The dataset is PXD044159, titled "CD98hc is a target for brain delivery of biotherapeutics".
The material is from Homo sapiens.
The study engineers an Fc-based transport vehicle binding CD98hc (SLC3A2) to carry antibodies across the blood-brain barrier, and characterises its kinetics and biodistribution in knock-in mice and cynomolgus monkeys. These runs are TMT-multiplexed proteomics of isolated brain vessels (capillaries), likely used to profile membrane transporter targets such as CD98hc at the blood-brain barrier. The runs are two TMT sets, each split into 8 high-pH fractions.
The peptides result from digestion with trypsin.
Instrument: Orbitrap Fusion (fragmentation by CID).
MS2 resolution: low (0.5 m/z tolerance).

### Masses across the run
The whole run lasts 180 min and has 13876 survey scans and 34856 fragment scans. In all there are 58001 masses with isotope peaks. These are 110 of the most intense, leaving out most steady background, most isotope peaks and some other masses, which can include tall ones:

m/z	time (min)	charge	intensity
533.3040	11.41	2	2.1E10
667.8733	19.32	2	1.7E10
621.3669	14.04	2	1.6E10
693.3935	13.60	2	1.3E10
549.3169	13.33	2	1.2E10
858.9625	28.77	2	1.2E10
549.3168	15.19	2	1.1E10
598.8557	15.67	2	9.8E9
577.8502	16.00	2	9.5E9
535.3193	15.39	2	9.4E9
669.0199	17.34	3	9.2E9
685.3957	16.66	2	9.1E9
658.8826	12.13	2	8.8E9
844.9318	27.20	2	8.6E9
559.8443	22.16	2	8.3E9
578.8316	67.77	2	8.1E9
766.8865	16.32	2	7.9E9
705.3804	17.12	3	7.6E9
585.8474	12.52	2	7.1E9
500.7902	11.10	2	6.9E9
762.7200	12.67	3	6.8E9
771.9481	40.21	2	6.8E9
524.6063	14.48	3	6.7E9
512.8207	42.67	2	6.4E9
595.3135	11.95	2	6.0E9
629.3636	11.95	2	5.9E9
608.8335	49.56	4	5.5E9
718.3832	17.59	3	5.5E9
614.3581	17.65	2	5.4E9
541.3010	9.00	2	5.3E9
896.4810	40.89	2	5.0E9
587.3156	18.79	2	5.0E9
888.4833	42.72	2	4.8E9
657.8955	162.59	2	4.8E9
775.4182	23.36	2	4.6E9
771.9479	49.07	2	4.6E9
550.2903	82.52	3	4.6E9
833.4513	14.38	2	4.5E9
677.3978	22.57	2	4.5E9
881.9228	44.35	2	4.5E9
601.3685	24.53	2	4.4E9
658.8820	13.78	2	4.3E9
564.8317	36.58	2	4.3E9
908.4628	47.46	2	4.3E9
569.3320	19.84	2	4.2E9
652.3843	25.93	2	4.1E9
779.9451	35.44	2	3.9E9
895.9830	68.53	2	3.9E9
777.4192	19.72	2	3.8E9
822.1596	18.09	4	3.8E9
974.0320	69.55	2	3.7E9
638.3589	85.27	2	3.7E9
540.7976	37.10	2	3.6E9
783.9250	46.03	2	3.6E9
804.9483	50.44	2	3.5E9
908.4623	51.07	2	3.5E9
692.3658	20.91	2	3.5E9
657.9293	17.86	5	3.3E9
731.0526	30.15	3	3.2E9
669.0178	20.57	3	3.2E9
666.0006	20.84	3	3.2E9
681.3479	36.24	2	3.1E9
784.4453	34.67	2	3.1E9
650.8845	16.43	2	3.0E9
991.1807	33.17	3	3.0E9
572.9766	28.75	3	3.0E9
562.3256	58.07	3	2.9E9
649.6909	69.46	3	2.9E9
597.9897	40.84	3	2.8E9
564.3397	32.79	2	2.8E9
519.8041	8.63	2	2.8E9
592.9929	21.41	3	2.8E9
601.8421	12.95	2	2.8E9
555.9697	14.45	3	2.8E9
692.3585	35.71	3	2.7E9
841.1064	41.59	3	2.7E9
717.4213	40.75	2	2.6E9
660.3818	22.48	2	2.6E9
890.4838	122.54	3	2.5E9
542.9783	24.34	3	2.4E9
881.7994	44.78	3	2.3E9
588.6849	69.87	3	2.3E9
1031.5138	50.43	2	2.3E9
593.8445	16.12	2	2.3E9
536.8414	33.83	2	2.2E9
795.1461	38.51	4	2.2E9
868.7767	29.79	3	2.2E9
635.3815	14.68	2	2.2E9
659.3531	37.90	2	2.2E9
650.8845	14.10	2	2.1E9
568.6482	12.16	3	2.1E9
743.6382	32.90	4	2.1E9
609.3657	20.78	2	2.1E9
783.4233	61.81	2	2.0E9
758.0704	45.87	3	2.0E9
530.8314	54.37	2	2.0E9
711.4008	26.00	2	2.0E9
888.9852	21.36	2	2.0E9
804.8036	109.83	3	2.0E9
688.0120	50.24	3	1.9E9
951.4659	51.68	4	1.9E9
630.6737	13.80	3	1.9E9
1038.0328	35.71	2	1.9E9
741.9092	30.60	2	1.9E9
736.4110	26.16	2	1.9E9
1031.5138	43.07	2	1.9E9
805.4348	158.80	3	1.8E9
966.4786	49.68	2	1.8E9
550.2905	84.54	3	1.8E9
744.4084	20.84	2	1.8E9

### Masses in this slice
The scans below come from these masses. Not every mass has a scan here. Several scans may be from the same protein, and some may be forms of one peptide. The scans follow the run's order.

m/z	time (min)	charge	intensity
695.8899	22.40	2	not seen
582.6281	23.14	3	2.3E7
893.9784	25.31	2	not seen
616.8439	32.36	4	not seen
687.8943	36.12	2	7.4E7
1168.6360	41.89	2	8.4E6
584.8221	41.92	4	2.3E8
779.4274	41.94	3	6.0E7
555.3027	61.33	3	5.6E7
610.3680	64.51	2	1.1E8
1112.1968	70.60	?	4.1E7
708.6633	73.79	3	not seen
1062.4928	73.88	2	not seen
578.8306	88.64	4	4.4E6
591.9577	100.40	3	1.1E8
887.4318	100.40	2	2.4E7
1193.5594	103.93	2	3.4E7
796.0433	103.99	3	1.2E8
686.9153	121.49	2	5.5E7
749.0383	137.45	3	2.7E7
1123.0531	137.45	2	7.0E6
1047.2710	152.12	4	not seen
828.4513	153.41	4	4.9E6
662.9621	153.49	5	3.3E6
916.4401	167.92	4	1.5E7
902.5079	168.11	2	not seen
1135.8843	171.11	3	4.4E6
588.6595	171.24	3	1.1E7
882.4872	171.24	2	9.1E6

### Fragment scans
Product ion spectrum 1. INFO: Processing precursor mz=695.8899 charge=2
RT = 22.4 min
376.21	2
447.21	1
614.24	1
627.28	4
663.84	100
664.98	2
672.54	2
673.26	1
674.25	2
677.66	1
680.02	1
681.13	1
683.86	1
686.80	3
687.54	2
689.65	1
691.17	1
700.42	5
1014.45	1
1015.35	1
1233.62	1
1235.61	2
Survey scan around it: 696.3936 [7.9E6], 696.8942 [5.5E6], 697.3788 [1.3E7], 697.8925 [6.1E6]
Interpreted peaks: 376.21 y1 | 447.21 y2 | 700.42 y5 | 673.26 b4-H2O | 686.80 prec-H2O++
Sequence: [+229.1629]-M[+15.9949]GQEPGVAK[+229.1629], very likely

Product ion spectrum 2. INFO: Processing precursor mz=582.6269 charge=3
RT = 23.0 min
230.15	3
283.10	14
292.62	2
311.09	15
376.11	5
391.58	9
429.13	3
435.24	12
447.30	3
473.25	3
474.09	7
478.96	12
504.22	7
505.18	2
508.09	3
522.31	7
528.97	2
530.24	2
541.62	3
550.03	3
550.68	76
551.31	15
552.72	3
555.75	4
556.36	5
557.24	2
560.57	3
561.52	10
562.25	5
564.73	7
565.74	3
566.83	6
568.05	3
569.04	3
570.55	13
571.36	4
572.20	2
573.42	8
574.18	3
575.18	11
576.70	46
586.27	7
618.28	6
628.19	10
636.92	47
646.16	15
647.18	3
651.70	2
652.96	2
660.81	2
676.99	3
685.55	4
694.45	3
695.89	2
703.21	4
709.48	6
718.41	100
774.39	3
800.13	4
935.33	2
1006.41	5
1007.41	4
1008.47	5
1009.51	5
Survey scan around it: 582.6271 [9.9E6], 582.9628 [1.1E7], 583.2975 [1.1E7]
Interpreted peaks: 376.11 y1 | 447.30 y2 | 435.24 y6++ | 478.96 y7++ | 550.68 y9++ | 586.27 y10++ | 636.92 y11++ | 718.41 y12++ | 311.09 b2 | 474.09 b3 | 575.18 b4 | 646.16 b5 | 703.21 b6 | 283.10 a2 | 391.58 y5++ or y10+++ | 576.70 prec-H2O+++ | 647.18 b5 13C
Sequence: FYYTAGSSSPTHAK[+229.1629], near certain

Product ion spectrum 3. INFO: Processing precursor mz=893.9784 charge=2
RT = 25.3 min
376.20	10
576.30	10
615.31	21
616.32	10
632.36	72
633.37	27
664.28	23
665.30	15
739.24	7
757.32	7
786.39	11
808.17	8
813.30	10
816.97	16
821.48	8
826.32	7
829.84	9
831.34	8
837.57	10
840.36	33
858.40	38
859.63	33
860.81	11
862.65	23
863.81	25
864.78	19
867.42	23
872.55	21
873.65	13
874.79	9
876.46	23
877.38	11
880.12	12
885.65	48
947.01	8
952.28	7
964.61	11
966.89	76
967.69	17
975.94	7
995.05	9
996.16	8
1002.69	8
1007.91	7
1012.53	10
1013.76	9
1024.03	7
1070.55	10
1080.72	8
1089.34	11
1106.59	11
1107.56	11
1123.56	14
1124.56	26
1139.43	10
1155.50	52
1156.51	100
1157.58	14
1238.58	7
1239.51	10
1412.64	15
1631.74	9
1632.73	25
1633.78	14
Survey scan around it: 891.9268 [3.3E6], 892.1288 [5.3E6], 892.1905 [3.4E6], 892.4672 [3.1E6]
Interpreted peaks: 376.20 y1 | 632.36 y3 | 1123.56 y7 | 1238.58 y8 | 664.28 b3 | 1155.50 b7 | 615.31 y3-NH3 | 831.34 y5-NH3 | 1106.59 y7-NH3 | 1012.53 a6 | 616.32 y3-NH3 13C | 633.37 y3 13C
Sequence: [+229.1629]-YRDQFTDQQK[+229.1629], near certain

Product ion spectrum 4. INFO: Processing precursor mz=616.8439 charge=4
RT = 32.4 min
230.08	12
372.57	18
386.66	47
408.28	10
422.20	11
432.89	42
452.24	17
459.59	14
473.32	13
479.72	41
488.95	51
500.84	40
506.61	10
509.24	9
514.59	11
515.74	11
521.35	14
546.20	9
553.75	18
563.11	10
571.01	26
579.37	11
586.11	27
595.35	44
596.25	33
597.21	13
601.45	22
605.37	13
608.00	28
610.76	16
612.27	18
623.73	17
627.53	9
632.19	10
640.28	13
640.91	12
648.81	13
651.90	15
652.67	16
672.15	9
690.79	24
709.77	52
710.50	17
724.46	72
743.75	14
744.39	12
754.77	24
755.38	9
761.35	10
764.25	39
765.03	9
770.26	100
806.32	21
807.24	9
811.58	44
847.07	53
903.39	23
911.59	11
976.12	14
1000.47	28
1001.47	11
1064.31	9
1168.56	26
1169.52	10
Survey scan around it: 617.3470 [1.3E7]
Interpreted peaks: 452.24 y4 | 509.24 y5 | 596.25 y6 | 806.32 y8 | 903.39 y9 | 1000.47 y10 | 500.84 y10++ | 1168.56 y12 | 811.58 y16++ | 847.07 y17++ | 911.59 y18++ | 976.12 y19++ | 386.66 b4++ | 422.20 b5++ | 571.01 b8++ | 648.81 b9++ | 488.95 b11+++ | 1064.31 b19++ | 709.77 b19+++ | 764.25 b20+++ | 755.38 b4-NH3 | 744.39 a4 | 612.27 prec-H2O++++ | 597.21 y6 13C | 807.24 y8 13C | 1001.47 y10 13C | 1169.52 y12 13C
Sequence: K[+229.1629]REEAPSLRPAPPPISGGGYR, very likely; else [+229.1629]-KREEAPSLRPAPPPISGGGYR, long shot
These differ only in where the modification sits.

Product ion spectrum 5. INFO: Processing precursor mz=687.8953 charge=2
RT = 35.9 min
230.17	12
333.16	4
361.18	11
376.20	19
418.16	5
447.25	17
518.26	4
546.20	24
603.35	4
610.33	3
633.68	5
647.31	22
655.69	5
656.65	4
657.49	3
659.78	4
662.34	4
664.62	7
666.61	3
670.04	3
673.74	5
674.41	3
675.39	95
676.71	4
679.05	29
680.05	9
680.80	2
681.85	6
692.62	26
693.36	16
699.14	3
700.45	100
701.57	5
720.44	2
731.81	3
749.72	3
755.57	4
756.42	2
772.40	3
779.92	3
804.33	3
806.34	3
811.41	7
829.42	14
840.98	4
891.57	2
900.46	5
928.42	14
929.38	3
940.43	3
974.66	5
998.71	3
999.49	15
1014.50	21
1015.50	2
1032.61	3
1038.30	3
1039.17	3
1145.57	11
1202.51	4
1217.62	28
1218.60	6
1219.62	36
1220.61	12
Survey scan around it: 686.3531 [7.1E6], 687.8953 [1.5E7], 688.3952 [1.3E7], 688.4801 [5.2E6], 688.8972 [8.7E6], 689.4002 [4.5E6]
Relative to scan 1, this peptide measures about 15.99 Da lighter. Shared peaks include that scan's y1, y2 and y5.
Interpreted peaks: 376.20 y1 | 447.25 y2 | 603.35 y4 | 700.45 y5 | 829.42 y6 | 1014.50 y8 | 361.18 b1 | 418.16 b2 | 546.20 b3 | 675.39 b4 | 772.40 b5 | 928.42 b7 | 999.49 b8 | 940.43 y7-NH3 | 333.16 a1 | 518.26 a3 | 647.31 a4 | 900.46 a7 | 679.05 prec-H2O++ | 701.57 y5 13C | 929.38 b7 13C | 1015.50 y8 13C
Sequence: [+229.1629]-MGQEPGVAK[+229.1629], near certain

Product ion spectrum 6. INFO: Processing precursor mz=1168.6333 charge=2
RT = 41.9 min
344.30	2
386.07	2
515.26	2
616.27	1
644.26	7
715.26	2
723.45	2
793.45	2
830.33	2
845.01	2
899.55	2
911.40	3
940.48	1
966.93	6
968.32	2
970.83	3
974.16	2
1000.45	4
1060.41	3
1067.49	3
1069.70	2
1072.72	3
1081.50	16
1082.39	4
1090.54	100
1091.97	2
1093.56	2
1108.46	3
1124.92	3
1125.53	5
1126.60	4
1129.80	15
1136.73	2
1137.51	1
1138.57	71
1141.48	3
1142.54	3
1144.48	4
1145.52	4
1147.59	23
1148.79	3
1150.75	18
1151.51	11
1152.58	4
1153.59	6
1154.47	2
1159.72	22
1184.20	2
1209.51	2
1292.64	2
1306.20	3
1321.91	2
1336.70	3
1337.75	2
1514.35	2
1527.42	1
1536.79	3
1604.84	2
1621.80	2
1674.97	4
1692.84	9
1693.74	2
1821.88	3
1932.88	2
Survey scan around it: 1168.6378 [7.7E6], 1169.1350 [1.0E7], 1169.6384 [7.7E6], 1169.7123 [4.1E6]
Interpreted peaks: 1000.45 y10 | 1692.84 y17 | 1821.88 y18 | 911.40 y18++ | 515.26 b2 | 644.26 b3 | 715.26 b4 | 1336.70 b10 | 1081.50 b19++ | 1674.97 y17-H2O | 1932.88 y19-H2O | 966.93 y19-H2O++ | 1150.75 b8-H2O | 616.27 a3 | 1159.72 prec-H2O++ | 1337.75 b10 13C | 1693.74 y17 13C
Sequence: [+229.1629]-REEAPSLRPAPPPISGGGYR, very likely

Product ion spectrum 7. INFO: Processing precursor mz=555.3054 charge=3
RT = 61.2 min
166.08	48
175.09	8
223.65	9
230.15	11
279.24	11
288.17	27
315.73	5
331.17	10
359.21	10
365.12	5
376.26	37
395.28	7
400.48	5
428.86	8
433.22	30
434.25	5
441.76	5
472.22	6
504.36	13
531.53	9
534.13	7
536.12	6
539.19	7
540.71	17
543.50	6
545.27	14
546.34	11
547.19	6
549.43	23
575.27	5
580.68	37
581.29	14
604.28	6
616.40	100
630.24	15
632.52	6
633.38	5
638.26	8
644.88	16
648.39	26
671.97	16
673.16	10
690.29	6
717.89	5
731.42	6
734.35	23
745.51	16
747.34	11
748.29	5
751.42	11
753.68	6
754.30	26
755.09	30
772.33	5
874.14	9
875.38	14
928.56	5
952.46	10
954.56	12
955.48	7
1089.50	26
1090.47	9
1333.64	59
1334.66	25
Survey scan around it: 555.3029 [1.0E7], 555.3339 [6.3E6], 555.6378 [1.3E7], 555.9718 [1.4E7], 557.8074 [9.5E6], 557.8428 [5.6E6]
Interpreted peaks: nothing assigned
Sequence: unassigned

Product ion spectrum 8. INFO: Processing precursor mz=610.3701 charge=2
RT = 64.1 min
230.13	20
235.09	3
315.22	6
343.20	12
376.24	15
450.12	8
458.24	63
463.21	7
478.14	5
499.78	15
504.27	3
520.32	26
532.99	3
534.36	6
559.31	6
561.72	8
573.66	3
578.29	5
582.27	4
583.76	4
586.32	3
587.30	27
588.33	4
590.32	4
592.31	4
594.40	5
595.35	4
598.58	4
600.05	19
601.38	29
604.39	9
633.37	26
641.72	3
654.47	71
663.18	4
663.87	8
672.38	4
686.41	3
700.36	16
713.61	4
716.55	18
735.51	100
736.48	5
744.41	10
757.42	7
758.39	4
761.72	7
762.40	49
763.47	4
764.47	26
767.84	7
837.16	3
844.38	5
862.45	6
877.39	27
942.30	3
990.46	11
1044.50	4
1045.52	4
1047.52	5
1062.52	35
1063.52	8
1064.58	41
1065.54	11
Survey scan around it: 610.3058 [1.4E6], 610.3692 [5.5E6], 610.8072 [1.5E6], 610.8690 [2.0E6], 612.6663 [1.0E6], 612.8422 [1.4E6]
Interpreted peaks: 376.24 y1 | 463.21 y2 | 520.32 y3 | 633.37 y4 | 762.40 y5 | 877.39 y6 | 343.20 b1 | 458.24 b2 | 587.30 b3 | 700.36 b4 | 757.42 b5 | 844.38 b6 | 744.41 y5-H2O | 315.22 a1 | 559.31 a3 | 672.38 a4 | 601.38 prec-H2O++ | 588.33 b3 13C | 758.39 b5 13C | 763.47 y5 13C
Sequence: [+229.1629]-LDELGSK[+229.1629], near certain

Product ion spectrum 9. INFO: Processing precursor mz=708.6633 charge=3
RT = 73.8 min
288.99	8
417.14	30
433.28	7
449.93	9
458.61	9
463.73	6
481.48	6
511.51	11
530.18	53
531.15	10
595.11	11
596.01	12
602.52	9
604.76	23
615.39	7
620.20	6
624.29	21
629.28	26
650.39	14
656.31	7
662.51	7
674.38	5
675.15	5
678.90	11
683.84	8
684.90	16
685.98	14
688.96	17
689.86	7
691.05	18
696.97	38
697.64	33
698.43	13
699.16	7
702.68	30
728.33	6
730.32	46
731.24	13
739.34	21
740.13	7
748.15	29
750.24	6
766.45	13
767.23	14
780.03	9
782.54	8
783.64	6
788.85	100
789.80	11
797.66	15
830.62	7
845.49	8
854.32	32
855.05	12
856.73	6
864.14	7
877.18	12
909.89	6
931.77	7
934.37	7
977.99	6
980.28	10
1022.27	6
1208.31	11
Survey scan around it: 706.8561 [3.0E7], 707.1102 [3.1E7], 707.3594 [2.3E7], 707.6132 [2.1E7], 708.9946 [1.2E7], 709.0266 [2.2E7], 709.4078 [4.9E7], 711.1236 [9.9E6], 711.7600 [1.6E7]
Interpreted peaks: 288.99 y2 | 417.14 y3 | 530.18 y4 | 629.28 y5 | 730.32 y6 | 458.61 y7++ | 750.24 b4 | 980.28 b6 | 1208.31 b9 | 604.76 b9++ | 697.64 b10++ | 748.15 b11++ | 797.66 b12++ | 854.32 b13++ | 678.90 y12-H2O++ | 688.96 b10-H2O++ | 739.34 b11-H2O++ | 788.85 b12-H2O++ | 845.49 b13-H2O++ | 702.68 prec-H2O+++ | 531.15 y4 13C | 731.24 y6 13C
Sequence: [+229.1629]-C[+57.0215]DMNTENGGWTVIQNR, near certain

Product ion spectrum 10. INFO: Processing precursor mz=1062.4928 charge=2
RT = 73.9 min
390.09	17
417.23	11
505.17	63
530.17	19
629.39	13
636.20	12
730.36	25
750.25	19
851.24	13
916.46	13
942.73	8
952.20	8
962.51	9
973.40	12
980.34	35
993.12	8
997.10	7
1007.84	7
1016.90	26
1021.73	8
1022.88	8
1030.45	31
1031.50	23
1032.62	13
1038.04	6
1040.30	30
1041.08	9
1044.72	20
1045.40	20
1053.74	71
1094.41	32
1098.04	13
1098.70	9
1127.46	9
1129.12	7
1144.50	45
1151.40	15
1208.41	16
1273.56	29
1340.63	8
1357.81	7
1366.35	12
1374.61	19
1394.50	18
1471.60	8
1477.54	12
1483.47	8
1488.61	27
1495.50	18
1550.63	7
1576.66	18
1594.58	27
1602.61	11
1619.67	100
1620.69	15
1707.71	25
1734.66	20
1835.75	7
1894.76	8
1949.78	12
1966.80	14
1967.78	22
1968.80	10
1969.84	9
Same neutral mass as scan 9, in a different charge state and at about the same time. Shared peaks include that scan's b4, b6, b9, y3, y4, y5 and y6.
Interpreted peaks: 417.23 y3 | 530.17 y4 | 629.39 y5 | 730.36 y6 | 916.46 y7 | 973.40 y8 | 1030.45 y9 | 1144.50 y10 | 1273.56 y11 | 1374.61 y12 | 1488.61 y13 | 1619.67 y14 | 1734.66 y15 | 390.09 b1 | 505.17 b2 | 636.20 b3 | 750.25 b4 | 851.24 b5 | 980.34 b6 | 1094.41 b7 | 1151.40 b8 | 1208.41 b9 | 1394.50 b10 | 1495.50 b11 | 1594.58 b12 | 1707.71 b13 | 1835.75 b14 | 1949.78 b15 | 1127.46 y10-NH3 | 1471.60 y13-NH3 | 1602.61 y14-NH3 | 1477.54 b11-H2O | 1576.66 b12-H2O | 1053.74 prec-H2O++ | 1031.50 y9 13C | 1620.69 y14 13C
Sequence: [+229.1629]-C[+57.0215]DMNTENGGWTVIQNR, near certain

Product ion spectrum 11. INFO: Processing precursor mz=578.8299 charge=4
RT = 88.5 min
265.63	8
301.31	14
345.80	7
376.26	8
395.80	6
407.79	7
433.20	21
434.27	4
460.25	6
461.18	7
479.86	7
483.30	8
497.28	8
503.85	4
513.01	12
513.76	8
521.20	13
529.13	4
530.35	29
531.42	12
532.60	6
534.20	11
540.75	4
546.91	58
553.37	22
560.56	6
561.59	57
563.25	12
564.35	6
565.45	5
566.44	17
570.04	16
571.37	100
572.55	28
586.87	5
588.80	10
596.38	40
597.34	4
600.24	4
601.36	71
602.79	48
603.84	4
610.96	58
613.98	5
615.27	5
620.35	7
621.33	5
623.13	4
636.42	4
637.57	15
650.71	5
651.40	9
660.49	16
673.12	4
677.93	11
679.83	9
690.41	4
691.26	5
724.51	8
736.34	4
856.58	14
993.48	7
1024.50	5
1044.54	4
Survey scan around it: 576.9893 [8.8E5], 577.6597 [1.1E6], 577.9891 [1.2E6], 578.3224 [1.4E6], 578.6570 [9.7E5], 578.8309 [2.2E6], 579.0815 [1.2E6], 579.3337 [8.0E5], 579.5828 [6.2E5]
Interpreted peaks: 376.26 y1 | 601.36 y3 | 301.31 y3++ | 479.86 y4++ | 561.59 y5++ | 610.96 y6++ | 660.49 y7++ | 724.51 y8++ | 623.13 b5 | 736.34 b6 | 433.20 b7++ | 993.48 b8 | 497.28 b8++ | 546.91 b9++ | 596.38 b10++ | 677.93 b11++ | 856.58 b12++ | 571.37 b12+++
Sequence: HNLEELEQVVYK[+229.1629]PQK[+229.1629], near certain

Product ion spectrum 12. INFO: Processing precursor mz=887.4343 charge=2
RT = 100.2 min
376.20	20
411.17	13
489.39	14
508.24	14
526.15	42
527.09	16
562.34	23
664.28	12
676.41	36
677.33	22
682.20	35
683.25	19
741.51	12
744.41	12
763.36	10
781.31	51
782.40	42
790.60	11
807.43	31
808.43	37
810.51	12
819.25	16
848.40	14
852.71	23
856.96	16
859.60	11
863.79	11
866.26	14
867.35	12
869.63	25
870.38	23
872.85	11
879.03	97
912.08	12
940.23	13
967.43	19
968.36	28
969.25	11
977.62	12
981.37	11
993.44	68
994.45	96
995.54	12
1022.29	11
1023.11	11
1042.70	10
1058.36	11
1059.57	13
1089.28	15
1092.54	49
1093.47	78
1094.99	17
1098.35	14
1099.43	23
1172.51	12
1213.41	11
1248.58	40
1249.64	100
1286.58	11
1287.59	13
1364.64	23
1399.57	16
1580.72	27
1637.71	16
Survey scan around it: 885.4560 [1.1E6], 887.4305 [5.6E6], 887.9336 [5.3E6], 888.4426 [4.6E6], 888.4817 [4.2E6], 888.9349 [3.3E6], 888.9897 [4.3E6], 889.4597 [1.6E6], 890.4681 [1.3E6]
Interpreted peaks: 376.20 y1 | 562.34 y2 | 676.41 y3 | 807.43 y4 | 993.44 y5 | 1092.54 y6 | 1248.58 y8 | 790.60 y11++ | 411.17 b4 | 526.15 b5 | 682.20 b7 | 781.31 b8 | 967.43 b9 | 1098.35 b10 | 508.24 b5-H2O | 664.28 b7-H2O | 763.36 b8-H2O | 527.09 b5 13C | 683.25 b7 13C
Sequence: HGTDDGVVWMNWK[+229.1629], near certain

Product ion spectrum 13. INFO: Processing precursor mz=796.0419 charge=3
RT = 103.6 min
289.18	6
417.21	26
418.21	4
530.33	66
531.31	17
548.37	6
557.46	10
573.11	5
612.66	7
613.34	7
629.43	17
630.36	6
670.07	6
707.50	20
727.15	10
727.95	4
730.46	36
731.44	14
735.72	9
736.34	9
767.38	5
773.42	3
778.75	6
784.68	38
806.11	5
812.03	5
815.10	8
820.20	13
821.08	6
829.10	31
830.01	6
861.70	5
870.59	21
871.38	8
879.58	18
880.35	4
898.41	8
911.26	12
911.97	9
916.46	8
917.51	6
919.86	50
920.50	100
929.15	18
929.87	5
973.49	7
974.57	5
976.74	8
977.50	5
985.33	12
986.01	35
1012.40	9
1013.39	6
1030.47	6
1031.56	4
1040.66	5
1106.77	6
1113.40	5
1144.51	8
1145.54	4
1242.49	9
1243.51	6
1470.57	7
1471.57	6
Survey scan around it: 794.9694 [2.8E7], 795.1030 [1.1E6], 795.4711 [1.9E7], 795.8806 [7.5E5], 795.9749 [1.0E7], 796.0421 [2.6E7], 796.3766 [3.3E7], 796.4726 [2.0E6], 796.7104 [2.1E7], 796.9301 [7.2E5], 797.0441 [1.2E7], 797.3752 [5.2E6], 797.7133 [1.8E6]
Against scan 10, this peptide measures about 262.13 Da heavier. The peaks in common include that scan's y3, y4, y5, y6, y7, y8, y9 and y10. Shifted by that mass: scan 10's b2 to 767.38 (b4 here), b3 to 898.41 (b5 here), b4 to 1012.40 (b6 here), b5 to 1113.40 (b7 here), b6 to 1242.49 (b8 here).
Interpreted peaks: 289.18 y2 | 417.21 y3 | 530.33 y4 | 629.43 y5 | 730.46 y6 | 916.46 y7 | 973.49 y8 | 1030.47 y9 | 1144.51 y10 | 767.38 b4 | 898.41 b5 | 1012.40 b6 | 1113.40 b7 | 557.46 b7++ | 1242.49 b8 | 707.50 b10++ | 1470.57 b11 | 829.10 b12++ | 879.58 b13++ | 929.15 b14++ | 985.33 b15++ | 870.59 b13-H2O++ | 919.86 b14-H2O++ | 1040.66 b16-H2O++ | 735.72 b11++ or y13-H2O++ | 418.21 y3 13C | 531.31 y4 13C | 630.36 y5 13C | 731.44 y6 13C | 917.51 y7 13C | 974.57 y8 13C | 1013.39 b6 13C | 1031.56 y9 13C | 1145.54 y10 13C | 1243.51 b8 13C | 1471.57 b11 13C
Sequence: [+229.1629]-VYC[+57.0215]DMNTENGGWTVIQNR, near certain

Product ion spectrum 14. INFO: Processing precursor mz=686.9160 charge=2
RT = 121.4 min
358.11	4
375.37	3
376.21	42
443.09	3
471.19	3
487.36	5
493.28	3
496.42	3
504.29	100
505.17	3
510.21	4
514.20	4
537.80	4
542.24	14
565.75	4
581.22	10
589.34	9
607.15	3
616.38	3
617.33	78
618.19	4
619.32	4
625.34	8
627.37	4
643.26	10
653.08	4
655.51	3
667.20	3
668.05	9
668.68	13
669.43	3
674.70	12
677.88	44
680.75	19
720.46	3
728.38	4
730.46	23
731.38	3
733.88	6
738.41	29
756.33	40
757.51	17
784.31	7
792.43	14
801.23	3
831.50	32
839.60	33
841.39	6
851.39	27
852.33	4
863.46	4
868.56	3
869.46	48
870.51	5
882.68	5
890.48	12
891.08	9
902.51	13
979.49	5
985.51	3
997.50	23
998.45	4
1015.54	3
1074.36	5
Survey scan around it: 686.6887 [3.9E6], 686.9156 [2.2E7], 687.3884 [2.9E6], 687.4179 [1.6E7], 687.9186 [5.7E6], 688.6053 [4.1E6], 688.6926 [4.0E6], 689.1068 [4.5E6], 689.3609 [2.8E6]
Interpreted peaks: 376.21 y1 | 504.29 y2 | 617.33 y3 | 730.46 y4 | 831.50 y5 | 902.51 y6 | 1015.54 y7 | 565.75 y8++ | 358.11 b3 | 471.19 b4 | 542.24 b5 | 643.26 b6 | 756.33 b7 | 869.46 b8 | 997.50 b9 | 625.34 b6-H2O | 738.41 b7-H2O | 851.39 b8-H2O | 979.49 b9-H2O | 514.20 a5 | 728.38 a7 | 677.88 prec-H2O++ | 505.17 y2 13C | 618.19 y3 13C | 731.38 y4 13C | 757.51 b7 13C | 852.33 b8-H2O 13C | 870.51 b8 13C | 998.45 b9 13C
Sequence: LEDLATLIQK[+229.1629], near certain

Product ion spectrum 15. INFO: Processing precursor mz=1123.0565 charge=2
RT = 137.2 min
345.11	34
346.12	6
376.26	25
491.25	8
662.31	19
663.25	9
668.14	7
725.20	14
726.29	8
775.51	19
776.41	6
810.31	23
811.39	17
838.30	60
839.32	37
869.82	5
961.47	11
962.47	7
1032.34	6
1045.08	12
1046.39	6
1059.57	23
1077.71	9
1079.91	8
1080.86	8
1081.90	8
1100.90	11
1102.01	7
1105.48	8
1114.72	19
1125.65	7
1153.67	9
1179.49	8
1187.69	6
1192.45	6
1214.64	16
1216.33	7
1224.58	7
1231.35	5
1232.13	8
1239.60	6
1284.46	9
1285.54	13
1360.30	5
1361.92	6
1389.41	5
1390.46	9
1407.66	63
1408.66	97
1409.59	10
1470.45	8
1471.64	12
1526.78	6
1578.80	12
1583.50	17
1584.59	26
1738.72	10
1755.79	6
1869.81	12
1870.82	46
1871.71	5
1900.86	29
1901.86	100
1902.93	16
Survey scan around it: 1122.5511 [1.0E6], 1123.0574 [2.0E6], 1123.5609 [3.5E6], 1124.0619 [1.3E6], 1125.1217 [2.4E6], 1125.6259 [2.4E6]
Interpreted peaks: 376.26 y1 | 662.31 y4 | 775.51 y5 | 961.47 y6 | 1407.66 y10 | 1900.86 y14 | 345.11 b1 | 668.14 b3 | 725.20 b4 | 838.30 b5 | 1284.46 b9 | 1869.81 b14 | 810.31 a5 | 663.25 y4 13C | 726.29 b4 13C | 776.41 y5 13C | 839.32 b5 13C | 962.47 y6 13C
Sequence: [+229.1629]-N[+0.9840]YC[+57.0215]GLPGEYWLGNDK[+229.1629], near certain

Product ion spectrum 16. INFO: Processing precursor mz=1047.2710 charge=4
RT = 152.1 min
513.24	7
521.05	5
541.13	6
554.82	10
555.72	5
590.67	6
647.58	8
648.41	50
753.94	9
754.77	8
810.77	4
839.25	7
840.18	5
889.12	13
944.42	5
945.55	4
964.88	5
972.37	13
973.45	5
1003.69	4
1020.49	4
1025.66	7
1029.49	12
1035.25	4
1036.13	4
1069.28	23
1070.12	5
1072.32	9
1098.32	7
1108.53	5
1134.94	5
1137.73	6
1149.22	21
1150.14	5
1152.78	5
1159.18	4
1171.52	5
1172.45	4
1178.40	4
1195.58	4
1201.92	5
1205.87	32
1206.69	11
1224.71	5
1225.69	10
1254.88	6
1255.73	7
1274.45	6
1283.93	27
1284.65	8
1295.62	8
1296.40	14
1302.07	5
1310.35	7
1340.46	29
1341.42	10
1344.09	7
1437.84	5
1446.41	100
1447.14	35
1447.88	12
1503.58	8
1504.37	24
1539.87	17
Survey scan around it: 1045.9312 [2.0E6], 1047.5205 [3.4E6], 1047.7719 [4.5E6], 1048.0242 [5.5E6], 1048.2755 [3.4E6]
Interpreted peaks: nothing assigned
Sequence: unidentified

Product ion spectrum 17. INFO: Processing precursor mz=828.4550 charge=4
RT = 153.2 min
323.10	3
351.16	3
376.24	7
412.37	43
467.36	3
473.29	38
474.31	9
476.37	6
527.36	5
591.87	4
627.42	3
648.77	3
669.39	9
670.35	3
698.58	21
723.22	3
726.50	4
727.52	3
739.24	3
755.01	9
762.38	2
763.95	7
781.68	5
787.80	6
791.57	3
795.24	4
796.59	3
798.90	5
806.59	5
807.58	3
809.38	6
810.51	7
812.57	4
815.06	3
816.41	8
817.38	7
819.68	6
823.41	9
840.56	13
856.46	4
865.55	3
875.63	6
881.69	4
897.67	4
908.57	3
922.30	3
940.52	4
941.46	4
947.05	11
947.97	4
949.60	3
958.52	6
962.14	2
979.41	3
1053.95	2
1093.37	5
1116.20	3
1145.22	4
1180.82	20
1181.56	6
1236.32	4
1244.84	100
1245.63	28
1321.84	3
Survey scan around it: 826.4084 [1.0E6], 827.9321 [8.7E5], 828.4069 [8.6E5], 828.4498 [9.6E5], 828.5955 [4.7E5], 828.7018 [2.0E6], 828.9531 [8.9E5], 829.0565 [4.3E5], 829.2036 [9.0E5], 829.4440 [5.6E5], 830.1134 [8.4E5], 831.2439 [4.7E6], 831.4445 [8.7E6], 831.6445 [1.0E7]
Interpreted peaks: 376.24 y1 | 473.29 y2 | 669.39 y4 | 726.50 y5 | 823.41 y6 | 412.37 y6++ | 816.41 y14++ | 958.52 y17++ | 627.42 b4 | 940.52 b7 | 840.56 b14++ | 897.67 b15++ | 962.14 b16++ | 1145.22 b20++ | 1180.82 b21++ | 1244.84 b22++ | 698.58 b11++ or b5 | 474.31 y2 13C | 670.35 y4 13C
Sequence: [+229.1629]-QVAVAELLENVGQVNEHDGGAQPGPVPK[+229.1629], very likely

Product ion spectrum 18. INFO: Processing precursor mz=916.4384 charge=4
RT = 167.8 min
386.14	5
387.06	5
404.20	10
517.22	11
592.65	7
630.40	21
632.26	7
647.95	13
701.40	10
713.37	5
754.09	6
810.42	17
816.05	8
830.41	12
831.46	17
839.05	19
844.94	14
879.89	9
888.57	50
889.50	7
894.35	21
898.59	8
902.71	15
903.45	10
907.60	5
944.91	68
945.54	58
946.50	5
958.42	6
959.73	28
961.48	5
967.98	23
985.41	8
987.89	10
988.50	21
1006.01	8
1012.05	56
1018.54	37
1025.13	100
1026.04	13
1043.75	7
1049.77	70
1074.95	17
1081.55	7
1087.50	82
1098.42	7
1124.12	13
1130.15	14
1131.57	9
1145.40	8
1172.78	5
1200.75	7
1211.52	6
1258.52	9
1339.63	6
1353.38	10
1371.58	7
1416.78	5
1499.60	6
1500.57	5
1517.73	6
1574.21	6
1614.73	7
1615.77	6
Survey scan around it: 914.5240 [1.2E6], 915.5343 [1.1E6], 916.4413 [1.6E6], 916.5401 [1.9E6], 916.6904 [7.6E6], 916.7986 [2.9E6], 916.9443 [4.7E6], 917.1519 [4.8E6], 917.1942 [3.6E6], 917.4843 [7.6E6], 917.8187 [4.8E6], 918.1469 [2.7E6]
Interpreted peaks: 404.20 y3 | 517.22 y4 | 630.40 y5 | 701.40 y6 | 830.41 y7 | 958.42 y8 | 1416.78 y12 | 1517.73 y13 | 1614.73 y14 | 647.95 b11++ | 754.09 b13++ | 810.42 b14++ | 839.05 b15++ | 888.57 b16++ | 944.91 b17++ | 1025.13 b18++ | 1124.12 b20++ | 1353.38 b24++ | 386.14 y3-H2O | 1499.60 y13-H2O | 1500.57 y13-H2O 13C | 1615.77 y14 13C
Sequence: [+229.1629]-APDAGGC[+57.0215]LHADPDLGVLC[+57.0215]PTGC[+57.0215]QLQEALLQQE, very likely

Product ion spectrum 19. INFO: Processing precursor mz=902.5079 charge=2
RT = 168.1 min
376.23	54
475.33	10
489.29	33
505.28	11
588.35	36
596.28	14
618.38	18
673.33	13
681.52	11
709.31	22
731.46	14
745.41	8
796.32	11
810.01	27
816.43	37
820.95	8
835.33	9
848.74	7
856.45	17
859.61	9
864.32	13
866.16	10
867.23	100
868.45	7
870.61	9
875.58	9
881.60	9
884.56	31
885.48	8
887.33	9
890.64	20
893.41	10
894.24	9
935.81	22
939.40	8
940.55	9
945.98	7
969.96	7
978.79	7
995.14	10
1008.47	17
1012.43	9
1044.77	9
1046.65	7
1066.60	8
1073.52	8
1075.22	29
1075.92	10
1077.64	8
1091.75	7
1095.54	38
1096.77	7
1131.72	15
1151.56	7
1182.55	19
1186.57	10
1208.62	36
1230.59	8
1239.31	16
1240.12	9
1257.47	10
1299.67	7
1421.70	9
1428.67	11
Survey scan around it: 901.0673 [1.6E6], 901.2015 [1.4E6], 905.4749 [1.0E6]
Interpreted peaks: 376.23 y1 | 505.28 y2 | 618.38 y3 | 731.46 y4 | 1008.47 y6 | 1095.54 y7 | 1208.62 y8 | 1421.70 y11 | 816.43 y13++ | 596.28 b7 | 709.31 b8 | 796.32 b9 | 1073.52 b11 | 1186.57 b12 | 1299.67 b13 | 1428.67 b14
Sequence: GDPLGGVISNYLLEK[+229.1629], near certain

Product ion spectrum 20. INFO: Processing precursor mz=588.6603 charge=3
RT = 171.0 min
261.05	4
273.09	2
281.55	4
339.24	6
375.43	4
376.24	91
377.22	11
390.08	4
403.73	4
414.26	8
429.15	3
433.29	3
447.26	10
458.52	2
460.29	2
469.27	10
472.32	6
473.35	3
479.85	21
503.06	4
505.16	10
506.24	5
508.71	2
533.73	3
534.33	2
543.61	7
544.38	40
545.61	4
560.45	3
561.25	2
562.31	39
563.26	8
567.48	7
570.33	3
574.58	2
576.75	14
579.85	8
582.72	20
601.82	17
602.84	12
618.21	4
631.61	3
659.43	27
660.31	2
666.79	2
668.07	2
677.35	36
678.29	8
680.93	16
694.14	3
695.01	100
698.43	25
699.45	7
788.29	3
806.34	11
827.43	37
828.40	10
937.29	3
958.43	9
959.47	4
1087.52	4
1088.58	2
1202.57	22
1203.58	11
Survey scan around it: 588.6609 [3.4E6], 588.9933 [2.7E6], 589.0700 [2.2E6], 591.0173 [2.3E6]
Interpreted peaks: 376.24 y1 | 562.31 y2 | 677.35 y3 | 339.24 y3++ | 806.34 y4 | 403.73 y4++ | 937.29 y5 | 469.27 y5++ | 533.73 y6++ | 472.32 b2 | 698.43 b4 | 827.43 b5 | 414.26 b5++ | 958.43 b6 | 479.85 b6++ | 1087.52 b7 | 544.38 b7++ | 1202.57 b8 | 601.82 b8++ | 695.01 b9++ | 659.43 y3-H2O | 788.29 y4-H2O | 582.72 prec-H2O+++ | 377.22 y1 13C | 563.26 y2 13C | 678.29 y3 13C | 699.45 b4 13C | 828.40 b5 13C | 959.47 b6 13C | 1088.58 b7 13C | 1203.58 b8 13C
Sequence: [+229.1629]-ELLIEMEDWK[+229.1629], near certain

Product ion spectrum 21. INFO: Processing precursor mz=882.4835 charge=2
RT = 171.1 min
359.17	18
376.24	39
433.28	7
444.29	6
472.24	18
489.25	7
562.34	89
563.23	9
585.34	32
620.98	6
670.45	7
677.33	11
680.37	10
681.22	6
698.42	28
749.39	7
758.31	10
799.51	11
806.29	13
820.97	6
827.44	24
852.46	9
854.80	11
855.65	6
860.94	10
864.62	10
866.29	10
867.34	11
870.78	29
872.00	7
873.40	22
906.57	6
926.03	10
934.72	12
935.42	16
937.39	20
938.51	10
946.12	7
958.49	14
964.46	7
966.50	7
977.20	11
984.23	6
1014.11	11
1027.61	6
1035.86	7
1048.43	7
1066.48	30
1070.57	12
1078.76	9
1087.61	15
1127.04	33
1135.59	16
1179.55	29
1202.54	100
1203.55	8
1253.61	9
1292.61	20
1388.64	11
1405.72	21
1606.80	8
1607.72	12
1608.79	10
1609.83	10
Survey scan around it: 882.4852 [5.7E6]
Same neutral mass as scan 20, in a different charge state and at about the same time. Recurring here: scan 20's b6, b7, b8, y1, y2, y3, y4 and y5.
Interpreted peaks: 376.24 y1 | 562.34 y2 | 677.33 y3 | 806.29 y4 | 937.39 y5 | 1066.48 y6 | 1179.55 y7 | 1292.61 y8 | 1405.72 y9 | 359.17 b1 | 472.24 b2 | 585.34 b3 | 698.42 b4 | 827.44 b5 | 958.49 b6 | 1087.61 b7 | 1202.54 b8 | 1388.64 b9 | 1048.43 y6-H2O | 680.37 b4-H2O | 444.29 a2 | 670.45 a4 | 799.51 a5 | 873.40 prec-H2O++ | 563.23 y2 13C | 681.22 b4-H2O 13C | 938.51 y5 13C | 1203.55 b8 13C
Sequence: [+229.1629]-ELLIEMEDWK[+229.1629], near certain

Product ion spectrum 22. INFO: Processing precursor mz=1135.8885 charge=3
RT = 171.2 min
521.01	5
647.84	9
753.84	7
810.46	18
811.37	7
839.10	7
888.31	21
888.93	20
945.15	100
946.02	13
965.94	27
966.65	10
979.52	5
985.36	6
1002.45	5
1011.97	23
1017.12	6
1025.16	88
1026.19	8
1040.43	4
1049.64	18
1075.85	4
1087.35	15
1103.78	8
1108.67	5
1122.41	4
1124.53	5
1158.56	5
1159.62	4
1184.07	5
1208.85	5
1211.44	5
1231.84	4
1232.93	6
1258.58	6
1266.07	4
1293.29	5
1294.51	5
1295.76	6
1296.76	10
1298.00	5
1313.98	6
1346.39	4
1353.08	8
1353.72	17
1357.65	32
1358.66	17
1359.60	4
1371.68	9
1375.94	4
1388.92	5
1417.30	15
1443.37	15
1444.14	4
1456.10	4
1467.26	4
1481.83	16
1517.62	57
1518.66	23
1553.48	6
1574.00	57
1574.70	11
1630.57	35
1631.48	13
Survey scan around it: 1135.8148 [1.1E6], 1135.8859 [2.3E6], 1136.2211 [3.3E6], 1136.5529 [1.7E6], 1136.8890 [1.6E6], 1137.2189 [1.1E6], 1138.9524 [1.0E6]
Against scan 18, this peptide measures about 257.08 Da lighter. Shared peaks include scan 18's b11++, b13++, b14++, b15++, b16++, b17++, b18++ and b24++. Shifted by that mass: scan 18's y14 to 1357.65 (y12 here).
Interpreted peaks: 1357.65 y12 | 1517.62 y13 | 1553.48 y29++ | 1108.67 b9 | 1294.51 b11 | 647.84 b11++ | 753.84 b13++ | 810.46 b14++ | 839.10 b15++ | 888.31 b16++ | 945.15 b17++ | 1025.16 b18++ | 1296.76 b23++ | 1353.08 b24++ | 1417.30 b25++ | 1481.83 b26++ | 1574.00 b28++ | 1630.57 y14 or b29++ | 1358.66 y12 13C | 1518.66 y13 13C
Sequence: [+229.1629]-APDAGGC[+57.0215]LHADPDLGVLC[+57.0215]PTGC[+57.0215]QLQEALLQ, near certain

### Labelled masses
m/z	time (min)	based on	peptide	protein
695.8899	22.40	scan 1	[+229.1629]-M[+15.9949]GQEPGVAK[+229.1629]	CLDN11
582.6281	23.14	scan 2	FYYTAGSSSPTHAK[+229.1629]	CLDN11
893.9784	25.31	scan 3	[+229.1629]-YRDQFTDQQK[+229.1629]	MYO1B
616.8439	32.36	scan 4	K[+229.1629]REEAPSLRPAPPPISGGGYR (site uncertain)	FGB
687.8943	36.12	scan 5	[+229.1629]-MGQEPGVAK[+229.1629]	CLDN11
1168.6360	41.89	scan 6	[+229.1629]-REEAPSLRPAPPPISGGGYR	FGB
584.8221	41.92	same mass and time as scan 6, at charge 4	[+229.1629]-REEAPSLRPAPPPISGGGYR	FGB
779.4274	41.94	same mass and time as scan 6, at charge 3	[+229.1629]-REEAPSLRPAPPPISGGGYR	FGB
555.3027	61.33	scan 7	unknown	-
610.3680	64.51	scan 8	[+229.1629]-LDELGSK[+229.1629]	CLDN11
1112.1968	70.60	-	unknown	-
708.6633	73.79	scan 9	[+229.1629]-C[+57.0215]DMNTENGGWTVIQNR	FGB
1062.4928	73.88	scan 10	[+229.1629]-C[+57.0215]DMNTENGGWTVIQNR	FGB
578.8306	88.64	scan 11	HNLEELEQVVYK[+229.1629]PQK[+229.1629]	RIGI
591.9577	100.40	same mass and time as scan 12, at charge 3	HGTDDGVVWMNWK[+229.1629]	FGB
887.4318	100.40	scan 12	HGTDDGVVWMNWK[+229.1629]	FGB
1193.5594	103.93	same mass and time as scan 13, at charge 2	[+229.1629]-VYC[+57.0215]DMNTENGGWTVIQNR	FGB
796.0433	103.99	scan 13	[+229.1629]-VYC[+57.0215]DMNTENGGWTVIQNR	FGB
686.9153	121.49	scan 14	LEDLATLIQK[+229.1629]	MYO1B
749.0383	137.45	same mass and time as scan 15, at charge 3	[+229.1629]-N[+0.9840]YC[+57.0215]GLPGEYWLGNDK[+229.1629]	FGB
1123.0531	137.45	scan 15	[+229.1629]-N[+0.9840]YC[+57.0215]GLPGEYWLGNDK[+229.1629]	FGB
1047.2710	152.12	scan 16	unknown	-
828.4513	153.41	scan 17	[+229.1629]-QVAVAELLENVGQVNEHDGGAQPGPVPK[+229.1629]	WFS1
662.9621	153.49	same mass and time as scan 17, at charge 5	[+229.1629]-QVAVAELLENVGQVNEHDGGAQPGPVPK[+229.1629]	WFS1
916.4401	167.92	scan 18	[+229.1629]-APDAGGC[+57.0215]LHADPDLGVLC[+57.0215]PTGC[+57.0215]QLQEALLQQE	FGB
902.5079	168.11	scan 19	GDPLGGVISNYLLEK[+229.1629]	MYO1B
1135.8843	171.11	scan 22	[+229.1629]-APDAGGC[+57.0215]LHADPDLGVLC[+57.0215]PTGC[+57.0215]QLQEALLQ	FGB
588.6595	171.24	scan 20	[+229.1629]-ELLIEMEDWK[+229.1629]	FGB
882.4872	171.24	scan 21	[+229.1629]-ELLIEMEDWK[+229.1629]	FGB

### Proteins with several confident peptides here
- Scans 1, 2, 5 and 8: 3 peptides of Claudin-11 (CLDN11, O75508). These scans cover residues 44-50, 108-116 and 190-203 of its 207 residues.
- Scans 3, 14 and 19: 3 peptides of Unconventional myosin-Ib (MYO1B, O43795). These scans cover residues 178-192, 704-713 and 926-935 of its 1136 residues.
- Scans 4, 6, 9, 10, 12, 13, 15, 18, 20, 21 and 22: 9 peptides of Fibrinogen beta chain (FGB, P02675). These scans cover residues 52-72, 89-120, 268-285, 314-328, 339-348 and 459-471 of its 491 residues.